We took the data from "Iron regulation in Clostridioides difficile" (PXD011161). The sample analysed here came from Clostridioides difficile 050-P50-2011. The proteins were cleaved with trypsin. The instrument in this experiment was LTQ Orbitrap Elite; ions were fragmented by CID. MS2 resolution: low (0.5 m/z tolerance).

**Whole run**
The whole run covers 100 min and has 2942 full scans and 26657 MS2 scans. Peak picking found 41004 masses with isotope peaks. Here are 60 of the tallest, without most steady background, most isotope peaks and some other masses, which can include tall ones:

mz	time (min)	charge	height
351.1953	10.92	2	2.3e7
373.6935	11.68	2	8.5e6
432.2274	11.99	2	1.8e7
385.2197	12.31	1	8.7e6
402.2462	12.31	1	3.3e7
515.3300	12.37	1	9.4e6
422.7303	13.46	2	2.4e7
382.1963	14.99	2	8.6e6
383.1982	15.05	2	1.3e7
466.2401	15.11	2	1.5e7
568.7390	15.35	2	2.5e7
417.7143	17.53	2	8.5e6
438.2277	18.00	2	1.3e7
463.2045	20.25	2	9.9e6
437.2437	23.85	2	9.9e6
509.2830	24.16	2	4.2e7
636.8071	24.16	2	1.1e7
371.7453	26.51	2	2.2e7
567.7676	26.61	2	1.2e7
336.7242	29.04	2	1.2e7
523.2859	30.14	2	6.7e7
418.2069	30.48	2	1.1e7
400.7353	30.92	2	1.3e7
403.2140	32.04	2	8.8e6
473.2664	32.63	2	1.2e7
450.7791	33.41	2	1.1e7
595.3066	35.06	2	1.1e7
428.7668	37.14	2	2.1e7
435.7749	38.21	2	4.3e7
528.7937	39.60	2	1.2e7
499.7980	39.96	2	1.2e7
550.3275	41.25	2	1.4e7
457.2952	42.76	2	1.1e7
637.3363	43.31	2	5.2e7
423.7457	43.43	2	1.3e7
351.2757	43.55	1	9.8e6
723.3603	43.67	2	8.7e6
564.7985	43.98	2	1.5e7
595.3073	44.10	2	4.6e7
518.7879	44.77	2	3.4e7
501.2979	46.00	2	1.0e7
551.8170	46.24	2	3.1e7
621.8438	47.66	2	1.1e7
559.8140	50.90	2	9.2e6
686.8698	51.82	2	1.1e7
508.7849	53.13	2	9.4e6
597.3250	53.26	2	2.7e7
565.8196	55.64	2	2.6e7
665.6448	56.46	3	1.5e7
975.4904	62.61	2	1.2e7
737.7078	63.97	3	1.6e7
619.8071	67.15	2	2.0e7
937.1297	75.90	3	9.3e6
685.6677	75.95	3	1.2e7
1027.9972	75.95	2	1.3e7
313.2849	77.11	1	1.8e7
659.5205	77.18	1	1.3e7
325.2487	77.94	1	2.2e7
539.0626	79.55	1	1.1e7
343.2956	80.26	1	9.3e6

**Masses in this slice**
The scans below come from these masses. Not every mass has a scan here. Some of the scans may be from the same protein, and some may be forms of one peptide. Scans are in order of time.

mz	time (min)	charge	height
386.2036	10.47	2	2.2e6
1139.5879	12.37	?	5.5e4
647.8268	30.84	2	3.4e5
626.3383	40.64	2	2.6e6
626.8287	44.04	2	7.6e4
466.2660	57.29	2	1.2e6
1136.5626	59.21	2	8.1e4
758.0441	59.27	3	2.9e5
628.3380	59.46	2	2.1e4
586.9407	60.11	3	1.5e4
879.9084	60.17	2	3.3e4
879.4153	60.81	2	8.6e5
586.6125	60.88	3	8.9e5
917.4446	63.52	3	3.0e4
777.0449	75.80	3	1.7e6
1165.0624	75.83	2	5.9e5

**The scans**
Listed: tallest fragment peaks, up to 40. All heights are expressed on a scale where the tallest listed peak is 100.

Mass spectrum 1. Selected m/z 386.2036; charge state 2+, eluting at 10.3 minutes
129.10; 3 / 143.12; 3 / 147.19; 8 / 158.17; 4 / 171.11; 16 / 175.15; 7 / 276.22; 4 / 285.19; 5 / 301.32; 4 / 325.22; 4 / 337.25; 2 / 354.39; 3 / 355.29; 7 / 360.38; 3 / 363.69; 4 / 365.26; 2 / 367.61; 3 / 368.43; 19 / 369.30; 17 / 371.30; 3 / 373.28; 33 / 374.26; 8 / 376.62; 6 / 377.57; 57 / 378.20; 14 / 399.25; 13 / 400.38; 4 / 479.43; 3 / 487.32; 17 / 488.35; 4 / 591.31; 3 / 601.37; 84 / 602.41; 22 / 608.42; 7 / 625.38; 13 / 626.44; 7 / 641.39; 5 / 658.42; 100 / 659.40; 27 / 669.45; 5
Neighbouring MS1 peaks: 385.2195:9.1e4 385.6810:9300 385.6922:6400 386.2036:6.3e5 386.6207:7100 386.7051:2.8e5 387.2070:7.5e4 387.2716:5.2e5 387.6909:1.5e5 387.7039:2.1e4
Matches:
#1 LGNNPEK: almost certain
What each peak is:
129.10; 3 "y(1)-H2O" / 143.12; 3 "a(2)" / 147.19; 8 "y(1)" / 158.17; 4 "?" / 171.11; 16 "b(2)" / 175.15; 7 "?" / 276.22; 4 "y(2)" / 285.19; 5 "b(3)" / 301.32; 4 "y(5)++" / 325.22; 4 "?" / 337.25; 2 "?" / 354.39; 3 "?" / 355.29; 7 "y(3)-H2O" / 360.38; 3 "?" / 363.69; 4 "?" / 365.26; 2 "?" / 367.61; 3 "?" / 368.43; 19 "?" / 369.30; 17 "?" / 371.30; 3 "a(4)" / 373.28; 33 "y(3)" / 374.26; 8 "y(3) iso1" / 376.62; 6 "?" / 377.57; 57 "precursor-H2O++" / 378.20; 14 "?" / 399.25; 13 "b(4)" / 400.38; 4 "b(4) iso1" / 479.43; 3 "?" / 487.32; 17 "y(4)" / 488.35; 4 "y(4) iso1" / 591.31; 3 "?" / 601.37; 84 "y(5)" / 602.41; 22 "y(5) iso1" / 608.42; 7 "b(6)-NH3" / 625.38; 13 "b(6)" / 626.44; 7 "?" / 641.39; 5 "y(6)-NH3" / 658.42; 100 "y(6)" / 659.40; 27 "y(6) iso1" / 669.45; 5 "?"

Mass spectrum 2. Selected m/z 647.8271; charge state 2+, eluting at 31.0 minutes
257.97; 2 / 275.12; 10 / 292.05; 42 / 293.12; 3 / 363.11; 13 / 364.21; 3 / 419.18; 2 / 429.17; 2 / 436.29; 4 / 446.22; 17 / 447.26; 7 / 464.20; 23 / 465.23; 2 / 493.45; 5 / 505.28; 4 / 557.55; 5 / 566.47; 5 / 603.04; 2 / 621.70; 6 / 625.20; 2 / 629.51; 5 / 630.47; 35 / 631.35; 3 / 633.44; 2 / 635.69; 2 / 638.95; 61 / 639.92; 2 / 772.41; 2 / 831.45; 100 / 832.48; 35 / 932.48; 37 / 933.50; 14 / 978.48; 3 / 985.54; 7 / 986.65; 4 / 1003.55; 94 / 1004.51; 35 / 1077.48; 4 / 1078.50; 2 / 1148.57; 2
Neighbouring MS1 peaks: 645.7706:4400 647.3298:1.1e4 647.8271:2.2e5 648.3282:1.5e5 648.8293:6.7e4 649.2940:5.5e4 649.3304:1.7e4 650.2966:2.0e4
Matches:
#1 YQATPTQGMVAK: almost certain
What each peak is:
257.97; 2 "?" / 275.12; 10 "b(2)-NH3" / 292.05; 42 "b(2)" / 293.12; 3 "?" / 363.11; 13 "b(3)" / 364.21; 3 "b(3) iso1" / 419.18; 2 "?" / 429.17; 2 "?" / 436.29; 4 "a(4)" / 446.22; 17 "b(4)-H2O" / 447.26; 7 "?" / 464.20; 23 "b(4)" / 465.23; 2 "b(4) iso1" / 493.45; 5 "?" / 505.28; 4 "y(5)" / 557.55; 5 "?" / 566.47; 5 "y(11)++" / 603.04; 2 "?" / 621.70; 6 "?" / 625.20; 2 "?" / 629.51; 5 "?" / 630.47; 35 "?" / 631.35; 3 "?" / 633.44; 2 "y(6)" / 635.69; 2 "?" / 638.95; 61 "precursor-H2O++" / 639.92; 2 "?" / 772.41; 2 "b(7)-H2O" / 831.45; 100 "y(8)" / 832.48; 35 "y(8) iso1" / 932.48; 37 "y(9)" / 933.50; 14 "y(9) iso1" / 978.48; 3 "b(9)" / 985.54; 7 "y(10)-H2O" / 986.65; 4 "y(10)-H2O iso1" / 1003.55; 94 "y(10)" / 1004.51; 35 "y(10) iso1" / 1077.48; 4 "b(10)" / 1078.50; 2 "b(10) iso1" / 1148.57; 2 "b(11)"

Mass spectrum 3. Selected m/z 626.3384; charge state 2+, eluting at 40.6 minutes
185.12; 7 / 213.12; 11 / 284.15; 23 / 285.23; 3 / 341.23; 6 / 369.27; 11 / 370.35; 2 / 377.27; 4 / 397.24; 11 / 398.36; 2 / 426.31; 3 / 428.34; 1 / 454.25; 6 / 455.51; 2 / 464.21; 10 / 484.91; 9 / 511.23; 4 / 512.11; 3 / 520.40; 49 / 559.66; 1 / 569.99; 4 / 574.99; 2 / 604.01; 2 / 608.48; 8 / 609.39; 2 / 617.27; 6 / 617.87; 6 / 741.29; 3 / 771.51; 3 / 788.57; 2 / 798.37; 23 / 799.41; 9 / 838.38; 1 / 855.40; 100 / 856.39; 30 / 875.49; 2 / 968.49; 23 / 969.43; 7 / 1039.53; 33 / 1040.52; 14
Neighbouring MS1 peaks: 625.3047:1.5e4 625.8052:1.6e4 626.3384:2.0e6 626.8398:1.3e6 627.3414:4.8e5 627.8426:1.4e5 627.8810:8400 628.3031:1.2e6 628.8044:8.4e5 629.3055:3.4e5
Matches:
#1 LVAIGGNYSTTR: almost certain
What each peak is:
185.12; 7 "a(2)" / 213.12; 11 "b(2)" / 284.15; 23 "b(3)" / 285.23; 3 "?" / 341.23; 6 "?" / 369.27; 11 "a(4)" / 370.35; 2 "?" / 377.27; 4 "y(3)" / 397.24; 11 "b(4)" / 398.36; 2 "b(4) iso1" / 426.31; 3 "a(5)" / 428.34; 1 "?" / 454.25; 6 "b(5)" / 455.51; 2 "?" / 464.21; 10 "y(4)" / 484.91; 9 "y(9)++" / 511.23; 4 "?" / 512.11; 3 "?" / 520.40; 49 "y(10)++" / 559.66; 1 "?" / 569.99; 4 "y(11)++" / 574.99; 2 "?" / 604.01; 2 "?" / 608.48; 8 "?" / 609.39; 2 "?" / 617.27; 6 "precursor-H2O++" / 617.87; 6 "?" / 741.29; 3 "y(6)" / 771.51; 3 "b(8)-NH3" / 788.57; 2 "?" / 798.37; 23 "y(7)" / 799.41; 9 "y(7) iso1" / 838.38; 1 "y(8)-NH3" / 855.40; 100 "y(8)" / 856.39; 30 "y(8) iso1" / 875.49; 2 "b(9)" / 968.49; 23 "y(9)" / 969.43; 7 "y(9) iso1" / 1039.53; 33 "y(10)" / 1040.52; 14 "y(10) iso1"

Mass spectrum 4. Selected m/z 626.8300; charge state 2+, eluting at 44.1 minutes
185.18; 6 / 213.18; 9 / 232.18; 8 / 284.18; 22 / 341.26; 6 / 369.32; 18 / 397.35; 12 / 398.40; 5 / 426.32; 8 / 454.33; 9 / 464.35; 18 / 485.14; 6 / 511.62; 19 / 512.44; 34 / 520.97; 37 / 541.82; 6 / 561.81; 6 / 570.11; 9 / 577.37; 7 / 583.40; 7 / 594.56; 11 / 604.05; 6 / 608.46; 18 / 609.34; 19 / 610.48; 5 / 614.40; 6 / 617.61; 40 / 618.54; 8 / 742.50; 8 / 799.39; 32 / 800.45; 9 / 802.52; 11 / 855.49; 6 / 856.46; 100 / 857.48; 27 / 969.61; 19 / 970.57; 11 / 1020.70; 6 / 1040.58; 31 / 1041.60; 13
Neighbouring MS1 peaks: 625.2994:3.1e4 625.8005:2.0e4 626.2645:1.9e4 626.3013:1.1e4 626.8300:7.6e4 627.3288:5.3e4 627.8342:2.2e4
Relative to scan 3, this peptide measures about 0.98 Da heavier. Shared peaks include that scan's b(2), b(3), b(4), b(5) and y(4).
Matches:
#1 LVAIGGN[Deamidated]YSTTR: highly likely
What each peak is:
185.18; 6 "a(2)" / 213.18; 9 "b(2)" / 232.18; 8 "?" / 284.18; 22 "b(3)" / 341.26; 6 "?" / 369.32; 18 "a(4)" / 397.35; 12 "b(4)" / 398.40; 5 "?" / 426.32; 8 "a(5)" / 454.33; 9 "b(5)" / 464.35; 18 "y(4)" / 485.14; 6 "?" / 511.62; 19 "?" / 512.44; 34 "?" / 520.97; 37 "y(10)++" / 541.82; 6 "?" / 561.81; 6 "?" / 570.11; 9 "?" / 577.37; 7 "?" / 583.40; 7 "?" / 594.56; 11 "?" / 604.05; 6 "?" / 608.46; 18 "b(7)-H2O" / 609.34; 19 "y(5)-H2O or b(7)-NH3" / 610.48; 5 "?" / 614.40; 6 "?" / 617.61; 40 "precursor-H2O++" / 618.54; 8 "?" / 742.50; 8 "y(6)" / 799.39; 32 "y(7)" / 800.45; 9 "y(7) iso1" / 802.52; 11 "?" / 855.49; 6 "?" / 856.46; 100 "y(8)" / 857.48; 27 "y(8) iso1" / 969.61; 19 "y(9)" / 970.57; 11 "y(9) iso1" / 1020.70; 6 "?" / 1040.58; 31 "y(10)" / 1041.60; 13 "y(10) iso1"

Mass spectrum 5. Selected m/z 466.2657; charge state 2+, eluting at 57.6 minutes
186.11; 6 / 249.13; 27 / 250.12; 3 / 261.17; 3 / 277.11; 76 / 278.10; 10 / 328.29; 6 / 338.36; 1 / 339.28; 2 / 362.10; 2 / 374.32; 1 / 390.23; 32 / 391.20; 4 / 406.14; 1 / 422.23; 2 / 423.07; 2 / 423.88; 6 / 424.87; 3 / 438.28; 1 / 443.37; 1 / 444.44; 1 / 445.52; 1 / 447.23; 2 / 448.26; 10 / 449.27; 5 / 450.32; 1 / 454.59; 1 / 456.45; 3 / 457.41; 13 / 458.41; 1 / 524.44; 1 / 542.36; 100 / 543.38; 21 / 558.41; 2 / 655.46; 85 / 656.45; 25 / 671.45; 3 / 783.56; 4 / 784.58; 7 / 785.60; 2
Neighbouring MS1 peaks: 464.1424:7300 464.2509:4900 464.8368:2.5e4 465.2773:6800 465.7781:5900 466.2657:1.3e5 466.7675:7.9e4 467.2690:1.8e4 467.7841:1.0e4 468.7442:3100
Matches:
#1 FEIPAIGGK: almost certain
What each peak is:
186.11; 6 "y(2)-H2O" / 249.13; 27 "a(2)" / 250.12; 3 "?" / 261.17; 3 "y(3)" / 277.11; 76 "b(2)" / 278.10; 10 "?" / 328.29; 6 "y(7)++" / 338.36; 1 "?" / 339.28; 2 "?" / 362.10; 2 "?" / 374.32; 1 "?" / 390.23; 32 "b(3)" / 391.20; 4 "b(3) iso1" / 406.14; 1 "?" / 422.23; 2 "?" / 423.07; 2 "?" / 423.88; 6 "?" / 424.87; 3 "?" / 438.28; 1 "?" / 443.37; 1 "?" / 444.44; 1 "?" / 445.52; 1 "?" / 447.23; 2 "?" / 448.26; 10 "?" / 449.27; 5 "?" / 450.32; 1 "?" / 454.59; 1 "?" / 456.45; 3 "?" / 457.41; 13 "precursor-H2O++" / 458.41; 1 "?" / 524.44; 1 "?" / 542.36; 100 "y(6)" / 543.38; 21 "y(6) iso1" / 558.41; 2 "?" / 655.46; 85 "y(7)" / 656.45; 25 "y(7) iso1" / 671.45; 3 "b(6)" / 783.56; 4 "?" / 784.58; 7 "y(8)" / 785.60; 2 "?"

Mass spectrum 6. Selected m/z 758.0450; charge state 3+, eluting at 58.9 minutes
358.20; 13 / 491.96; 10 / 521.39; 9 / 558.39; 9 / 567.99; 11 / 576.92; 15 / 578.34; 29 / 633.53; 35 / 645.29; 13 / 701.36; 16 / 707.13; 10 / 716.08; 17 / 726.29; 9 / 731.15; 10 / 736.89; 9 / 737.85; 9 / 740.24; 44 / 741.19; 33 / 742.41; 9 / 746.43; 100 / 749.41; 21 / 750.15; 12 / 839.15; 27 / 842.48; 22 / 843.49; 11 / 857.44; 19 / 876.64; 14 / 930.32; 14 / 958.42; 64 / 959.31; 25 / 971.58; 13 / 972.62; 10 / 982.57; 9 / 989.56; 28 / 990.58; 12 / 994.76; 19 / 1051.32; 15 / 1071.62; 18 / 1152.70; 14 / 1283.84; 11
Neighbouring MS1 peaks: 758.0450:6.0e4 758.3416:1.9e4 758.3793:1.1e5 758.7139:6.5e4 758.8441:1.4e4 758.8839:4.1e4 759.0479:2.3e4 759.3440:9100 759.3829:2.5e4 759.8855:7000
Matches:
#1 IPVLGGETNTSTIM[Oxidation]TYGYNPK: highly likely
What each peak is:
358.20; 13 "y(3)" / 491.96; 10 "b(10)++" / 521.39; 9 "y(4)" / 558.39; 9 "?" / 567.99; 11 "?" / 576.92; 15 "b(12)-H2O++" / 578.34; 29 "y(5)" / 633.53; 35 "b(13)-H2O++" / 645.29; 13 "?" / 701.36; 16 "?" / 707.13; 10 "b(14)-H2O++" / 716.08; 17 "b(14)++" / 726.29; 9 "?" / 731.15; 10 "?" / 736.89; 9 "?" / 737.85; 9 "?" / 740.24; 44 "?" / 741.19; 33 "?" / 742.41; 9 "?" / 746.43; 100 "?" / 749.41; 21 "b(8)-H2O" / 750.15; 12 "?" / 839.15; 27 "b(16)-H2O++" / 842.48; 22 "y(7)" / 843.49; 11 "y(7) iso1" / 857.44; 19 "?" / 876.64; 14 "b(17)++" / 930.32; 14 "?" / 958.42; 64 "b(18)++" / 959.31; 25 "?" / 971.58; 13 "?" / 972.62; 10 "?" / 982.57; 9 "b(10)" / 989.56; 28 "y(8)" / 990.58; 12 "y(8) iso1" / 994.76; 19 "?" / 1051.32; 15 "?" / 1071.62; 18 "?" / 1152.70; 14 "?" / 1283.84; 11 "b(13)"

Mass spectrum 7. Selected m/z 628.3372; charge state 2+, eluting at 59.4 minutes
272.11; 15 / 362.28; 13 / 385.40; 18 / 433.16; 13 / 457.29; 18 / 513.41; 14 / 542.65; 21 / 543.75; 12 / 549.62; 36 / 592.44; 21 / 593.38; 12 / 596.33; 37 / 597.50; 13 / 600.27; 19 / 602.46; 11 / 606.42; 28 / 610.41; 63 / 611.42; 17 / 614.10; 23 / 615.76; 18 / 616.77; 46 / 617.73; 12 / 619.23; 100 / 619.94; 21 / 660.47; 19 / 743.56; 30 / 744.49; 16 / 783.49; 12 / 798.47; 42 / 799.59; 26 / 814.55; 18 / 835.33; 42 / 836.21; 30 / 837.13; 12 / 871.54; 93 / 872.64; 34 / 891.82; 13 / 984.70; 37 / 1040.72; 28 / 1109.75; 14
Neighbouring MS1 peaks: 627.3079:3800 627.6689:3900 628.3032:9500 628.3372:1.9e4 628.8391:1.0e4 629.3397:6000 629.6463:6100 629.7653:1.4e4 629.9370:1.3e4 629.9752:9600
Matches:
#1 SALLGAFYAQSK: almost certain
What each peak is:
272.11; 15 "?" / 362.28; 13 "y(3)" / 385.40; 18 "b(4)" / 433.16; 13 "?" / 457.29; 18 "?" / 513.41; 14 "b(6)" / 542.65; 21 "?" / 543.75; 12 "?" / 549.62; 36 "y(10)++" / 592.44; 21 "?" / 593.38; 12 "?" / 596.33; 37 "y(5)" / 597.50; 13 "y(5) iso1" / 600.27; 19 "?" / 602.46; 11 "?" / 606.42; 28 "?" / 610.41; 63 "?" / 611.42; 17 "?" / 614.10; 23 "?" / 615.76; 18 "?" / 616.77; 46 "?" / 617.73; 12 "?" / 619.23; 100 "precursor-H2O++" / 619.94; 21 "?" / 660.47; 19 "b(7)" / 743.56; 30 "y(6)" / 744.49; 16 "y(6) iso1" / 783.49; 12 "?" / 798.47; 42 "?" / 799.59; 26 "?" / 814.55; 18 "y(7)" / 835.33; 42 "?" / 836.21; 30 "?" / 837.13; 12 "?" / 871.54; 93 "y(8)" / 872.64; 34 "y(8) iso1" / 891.82; 13 "?" / 984.70; 37 "y(9)" / 1040.72; 28 "?" / 1109.75; 14 "b(11)"

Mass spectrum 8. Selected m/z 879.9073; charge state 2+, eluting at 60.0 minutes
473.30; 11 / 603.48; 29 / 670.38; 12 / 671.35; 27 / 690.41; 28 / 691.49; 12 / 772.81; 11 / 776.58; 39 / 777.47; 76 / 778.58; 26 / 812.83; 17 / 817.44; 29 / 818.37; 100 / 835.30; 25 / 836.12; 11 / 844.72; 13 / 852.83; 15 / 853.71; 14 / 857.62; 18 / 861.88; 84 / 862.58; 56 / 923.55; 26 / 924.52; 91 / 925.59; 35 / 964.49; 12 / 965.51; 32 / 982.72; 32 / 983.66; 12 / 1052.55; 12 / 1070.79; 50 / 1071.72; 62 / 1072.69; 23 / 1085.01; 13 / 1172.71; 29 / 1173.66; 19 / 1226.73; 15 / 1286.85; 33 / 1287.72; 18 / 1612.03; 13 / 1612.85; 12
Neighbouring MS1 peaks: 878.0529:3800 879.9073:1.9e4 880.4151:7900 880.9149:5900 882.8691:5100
Matches:
#1 VDEENTFFSSN[Deamidated]EIVK: highly likely
What each peak is:
473.30; 11 "b(4)" / 603.48; 29 "y(5)" / 670.38; 12 "b(6)-H2O" / 671.35; 27 "b(6)-NH3" / 690.41; 28 "y(6)" / 691.49; 12 "y(6) iso1" / 772.81; 11 "?" / 776.58; 39 "?" / 777.47; 76 "y(7)" / 778.58; 26 "y(7) iso1" / 812.83; 17 "?" / 817.44; 29 "b(7)-H2O" / 818.37; 100 "b(7)-NH3" / 835.30; 25 "b(7)" / 836.12; 11 "b(7) iso1" / 844.72; 13 "?" / 852.83; 15 "?" / 853.71; 14 "?" / 857.62; 18 "?" / 861.88; 84 "?" / 862.58; 56 "?" / 923.55; 26 "?" / 924.52; 91 "y(8)" / 925.59; 35 "y(8) iso1" / 964.49; 12 "b(8)-H2O" / 965.51; 32 "b(8)-NH3" / 982.72; 32 "b(8)" / 983.66; 12 "b(8) iso1" / 1052.55; 12 "b(9)-NH3" / 1070.79; 50 "?" / 1071.72; 62 "y(9)" / 1072.69; 23 "y(9) iso1" / 1085.01; 13 "?" / 1172.71; 29 "y(10)" / 1173.66; 19 "y(10) iso1" / 1226.73; 15 "?" / 1286.85; 33 "y(11)" / 1287.72; 18 "y(11) iso1" / 1612.03; 13 "?" / 1612.85; 12 "?"

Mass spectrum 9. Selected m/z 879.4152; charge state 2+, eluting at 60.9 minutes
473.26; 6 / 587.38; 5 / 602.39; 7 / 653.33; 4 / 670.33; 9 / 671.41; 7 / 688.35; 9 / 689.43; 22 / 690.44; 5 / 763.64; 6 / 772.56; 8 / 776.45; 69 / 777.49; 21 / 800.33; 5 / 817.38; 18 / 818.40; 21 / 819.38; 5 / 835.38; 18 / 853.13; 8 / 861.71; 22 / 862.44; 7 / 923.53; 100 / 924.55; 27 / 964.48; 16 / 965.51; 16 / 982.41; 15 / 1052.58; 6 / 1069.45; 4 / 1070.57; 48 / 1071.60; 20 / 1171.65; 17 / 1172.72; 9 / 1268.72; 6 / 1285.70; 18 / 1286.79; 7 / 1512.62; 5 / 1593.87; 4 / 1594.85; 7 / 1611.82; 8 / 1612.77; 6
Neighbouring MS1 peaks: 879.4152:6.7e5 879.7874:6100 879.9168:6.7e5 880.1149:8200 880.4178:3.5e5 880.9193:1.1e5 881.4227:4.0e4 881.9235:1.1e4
Against scan 8, the neutral mass is about 0.98 Da lighter. The peaks in common include scan 8's b(4), b(7) and b(8).
Matches:
#1 VDEENTFFSSNEIVK: almost certain
What each peak is:
473.26; 6 "b(4)" / 587.38; 5 "b(5)" / 602.39; 7 "y(5)" / 653.33; 4 "?" / 670.33; 9 "b(6)-H2O" / 671.41; 7 "?" / 688.35; 9 "b(6)" / 689.43; 22 "y(6)" / 690.44; 5 "y(6) iso1" / 763.64; 6 "y(13)-H2O++" / 772.56; 8 "y(13)++" / 776.45; 69 "y(7)" / 777.49; 21 "y(7) iso1" / 800.33; 5 "?" / 817.38; 18 "b(7)-H2O" / 818.40; 21 "b(7)-NH3" / 819.38; 5 "b(7)-NH3 iso1" / 835.38; 18 "b(7)" / 853.13; 8 "?" / 861.71; 22 "?" / 862.44; 7 "?" / 923.53; 100 "y(8)" / 924.55; 27 "y(8) iso1" / 964.48; 16 "b(8)-H2O" / 965.51; 16 "b(8)-NH3" / 982.41; 15 "b(8)" / 1052.58; 6 "?" / 1069.45; 4 "b(9)" / 1070.57; 48 "y(9)" / 1071.60; 20 "y(9) iso1" / 1171.65; 17 "y(10)" / 1172.72; 9 "y(10) iso1" / 1268.72; 6 "y(11)-NH3" / 1285.70; 18 "y(11)" / 1286.79; 7 "y(11) iso1" / 1512.62; 5 "b(13)" / 1593.87; 4 "b(14)-H2O" / 1594.85; 7 "b(14)-NH3" / 1611.82; 8 "b(14)" / 1612.77; 6 "b(14) iso1"

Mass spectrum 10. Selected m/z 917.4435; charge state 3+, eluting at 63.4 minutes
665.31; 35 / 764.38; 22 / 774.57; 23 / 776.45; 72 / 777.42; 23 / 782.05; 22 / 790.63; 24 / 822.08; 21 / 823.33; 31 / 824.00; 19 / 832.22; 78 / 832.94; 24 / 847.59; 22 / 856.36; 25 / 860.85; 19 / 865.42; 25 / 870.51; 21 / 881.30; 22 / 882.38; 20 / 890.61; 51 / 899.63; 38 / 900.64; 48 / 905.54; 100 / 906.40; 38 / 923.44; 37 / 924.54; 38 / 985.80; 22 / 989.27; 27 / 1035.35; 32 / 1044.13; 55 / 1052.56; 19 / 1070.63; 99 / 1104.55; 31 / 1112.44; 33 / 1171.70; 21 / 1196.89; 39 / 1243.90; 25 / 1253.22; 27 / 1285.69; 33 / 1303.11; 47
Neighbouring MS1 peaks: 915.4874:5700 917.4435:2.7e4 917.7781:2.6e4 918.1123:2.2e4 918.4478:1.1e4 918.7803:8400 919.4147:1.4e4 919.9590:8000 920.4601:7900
Compared with scan 9, this peptide measures about 992.49 Da heavier. The peaks in common include scan 9's y(7), y(8), y(9), y(10) and y(11).
Matches:
#1 [Gln->pyro-Glu]-QTTDVHVTKVDEENTFFSSNEIVK: highly likely
What each peak is:
665.31; 35 "b(6)" / 764.38; 22 "b(7)" / 774.57; 23 "?" / 776.45; 72 "y(7)" / 777.42; 23 "y(7) iso1" / 782.05; 22 "?" / 790.63; 24 "b(14)++" / 822.08; 21 "?" / 823.33; 31 "?" / 824.00; 19 "?" / 832.22; 78 "?" / 832.94; 24 "?" / 847.59; 22 "?" / 856.36; 25 "?" / 860.85; 19 "?" / 865.42; 25 "b(8)" / 870.51; 21 "y(15)-H2O++" / 881.30; 22 "?" / 882.38; 20 "?" / 890.61; 51 "?" / 899.63; 38 "?" / 900.64; 48 "?" / 905.54; 100 "b(16)-H2O++ or y(8)-H2O" / 906.40; 38 "?" / 923.44; 37 "y(8)" / 924.54; 38 "?" / 985.80; 22 "?" / 989.27; 27 "?" / 1035.35; 32 "?" / 1044.13; 55 "?" / 1052.56; 19 "y(9)-H2O" / 1070.63; 99 "y(9)" / 1104.55; 31 "?" / 1112.44; 33 "y(19)++" / 1171.70; 21 "y(10)" / 1196.89; 39 "b(21)++" / 1243.90; 25 "?" / 1253.22; 27 "b(22)++" / 1285.69; 33 "y(11)" / 1303.11; 47 "?"

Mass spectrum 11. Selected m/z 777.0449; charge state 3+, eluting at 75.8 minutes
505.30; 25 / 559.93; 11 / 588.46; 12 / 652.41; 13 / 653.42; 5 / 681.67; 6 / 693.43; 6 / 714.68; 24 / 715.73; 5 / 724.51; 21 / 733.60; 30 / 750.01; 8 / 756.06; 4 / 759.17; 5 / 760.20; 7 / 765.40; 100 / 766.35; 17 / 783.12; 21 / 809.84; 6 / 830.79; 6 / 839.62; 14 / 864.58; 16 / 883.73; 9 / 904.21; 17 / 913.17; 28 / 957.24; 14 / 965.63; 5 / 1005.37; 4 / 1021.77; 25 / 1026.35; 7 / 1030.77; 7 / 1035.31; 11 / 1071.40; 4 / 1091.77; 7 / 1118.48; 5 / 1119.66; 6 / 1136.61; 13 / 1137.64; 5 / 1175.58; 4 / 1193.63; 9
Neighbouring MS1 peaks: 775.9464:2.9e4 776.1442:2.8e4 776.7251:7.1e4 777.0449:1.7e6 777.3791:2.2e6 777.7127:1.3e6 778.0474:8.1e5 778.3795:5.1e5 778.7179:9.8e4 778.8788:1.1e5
Matches:
#1 GLVEM[Oxidation]FDNTIGGNTVLM[Oxidation]PFGGK: highly likely
What each peak is:
505.30; 25 "y(5)" / 559.93; 11 "?" / 588.46; 12 "b(11)-H2O++ or y(12)-H2O++" / 652.41; 13 "y(6)" / 653.42; 5 "y(6) iso1" / 681.67; 6 "?" / 693.43; 6 "b(6)" / 714.68; 24 "?" / 715.73; 5 "?" / 724.51; 21 "b(14)-H2O++" / 733.60; 30 "b(14)++" / 750.01; 8 "?" / 756.06; 4 "?" / 759.17; 5 "?" / 760.20; 7 "?" / 765.40; 100 "y(7)" / 766.35; 17 "y(7) iso1" / 783.12; 21 "b(15)++" / 809.84; 6 "?" / 830.79; 6 "?" / 839.62; 14 "b(16)++" / 864.58; 16 "y(8)" / 883.73; 9 "y(17)-H2O++" / 904.21; 17 "b(17)-H2O++" / 913.17; 28 "b(17)++" / 957.24; 14 "y(18)-H2O++" / 965.63; 5 "y(9)" / 1005.37; 4 "?" / 1021.77; 25 "?" / 1026.35; 7 "?" / 1030.77; 7 "y(19)++" / 1035.31; 11 "b(19)++" / 1071.40; 4 "?" / 1091.77; 7 "?" / 1118.48; 5 "?" / 1119.66; 6 "?" / 1136.61; 13 "b(10) or y(11)" / 1137.64; 5 "?" / 1175.58; 4 "?" / 1193.63; 9 "y(12) or b(11)"

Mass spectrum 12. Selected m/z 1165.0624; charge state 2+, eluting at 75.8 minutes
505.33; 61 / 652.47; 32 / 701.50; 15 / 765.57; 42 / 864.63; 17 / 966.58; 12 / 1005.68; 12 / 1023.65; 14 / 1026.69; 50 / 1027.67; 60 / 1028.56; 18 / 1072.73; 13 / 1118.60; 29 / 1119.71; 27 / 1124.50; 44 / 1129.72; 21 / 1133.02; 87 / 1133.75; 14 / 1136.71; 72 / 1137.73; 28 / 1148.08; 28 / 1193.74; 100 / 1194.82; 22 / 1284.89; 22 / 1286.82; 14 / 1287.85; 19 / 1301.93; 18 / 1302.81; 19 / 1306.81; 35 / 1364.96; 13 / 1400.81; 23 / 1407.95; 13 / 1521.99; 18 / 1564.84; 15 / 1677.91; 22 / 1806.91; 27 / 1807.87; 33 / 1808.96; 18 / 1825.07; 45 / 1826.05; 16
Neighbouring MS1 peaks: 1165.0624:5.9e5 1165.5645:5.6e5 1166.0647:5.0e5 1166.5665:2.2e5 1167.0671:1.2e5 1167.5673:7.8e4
The same neutral mass as scan 11, in a different charge state and at about the same time. Recurring here: that scan's y(5), y(6), y(7) and y(8).
Matches:
#1 GLVEM[Oxidation]FDNTIGGNTVLM[Oxidation]PFGGK: highly likely
What each peak is:
505.33; 61 "y(5)" / 652.47; 32 "y(6)" / 701.50; 15 "?" / 765.57; 42 "y(7)" / 864.63; 17 "y(8)" / 966.58; 12 "?" / 1005.68; 12 "b(9)-H2O" / 1023.65; 14 "b(9)" / 1026.69; 50 "?" / 1027.67; 60 "?" / 1028.56; 18 "?" / 1072.73; 13 "?" / 1118.60; 29 "b(10)-H2O" / 1119.71; 27 "?" / 1124.50; 44 "?" / 1129.72; 21 "?" / 1133.02; 87 "?" / 1133.75; 14 "?" / 1136.71; 72 "y(11) or b(10)" / 1137.73; 28 "?" / 1148.08; 28 "?" / 1193.74; 100 "y(12)" / 1194.82; 22 "y(12) iso1" / 1284.89; 22 "?" / 1286.82; 14 "?" / 1287.85; 19 "?" / 1301.93; 18 "?" / 1302.81; 19 "?" / 1306.81; 35 "y(13)" / 1364.96; 13 "?" / 1400.81; 23 "?" / 1407.95; 13 "y(14)" / 1521.99; 18 "y(15)" / 1564.84; 15 "b(15)" / 1677.91; 22 "b(16)" / 1806.91; 27 "b(17)-H2O" / 1807.87; 33 "b(17)-H2O iso1" / 1808.96; 18 "?" / 1825.07; 45 "b(17)" / 1826.05; 16 "b(17) iso1"

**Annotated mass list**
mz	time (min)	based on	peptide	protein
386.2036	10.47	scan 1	LGNNPEK	purL
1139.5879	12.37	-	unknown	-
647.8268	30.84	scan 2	YQATPTQGMVAK	purL
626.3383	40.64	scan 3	LVAIGGNYSTTR	purL
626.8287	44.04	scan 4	LVAIGGN[Deamidated]YSTTR	purL
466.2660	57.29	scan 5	FEIPAIGGK	purL
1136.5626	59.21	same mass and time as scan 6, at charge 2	IPVLGGETNTSTIM[Oxidation]TYGYNPK	purL
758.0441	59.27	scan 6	IPVLGGETNTSTIM[Oxidation]TYGYNPK	purL
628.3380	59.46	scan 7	SALLGAFYAQSK	purL
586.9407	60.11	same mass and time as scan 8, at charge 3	VDEENTFFSSN[Deamidated]EIVK	purL
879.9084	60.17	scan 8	VDEENTFFSSN[Deamidated]EIVK	purL
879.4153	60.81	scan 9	VDEENTFFSSNEIVK	purL
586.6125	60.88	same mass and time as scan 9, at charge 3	VDEENTFFSSNEIVK	purL
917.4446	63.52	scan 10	[Gln->pyro-Glu]-QTTDVHVTKVDEENTFFSSNEIVK	purL
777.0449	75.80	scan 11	GLVEM[Oxidation]FDNTIGGNTVLM[Oxidation]PFGGK	purL
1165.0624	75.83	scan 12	GLVEM[Oxidation]FDNTIGGNTVLM[Oxidation]PFGGK	purL

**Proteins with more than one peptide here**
- Scans 1, 2, 3, 4, 5, 6, 7, 8, 9, 10, 11 and 12: 9 peptides of Phosphoribosylformylglycinamidine synthase (purL, Q18CW3). These scans cover residues 620-643, 668-722, 743-754, 764-770 and 776-796 of its 1268 residues.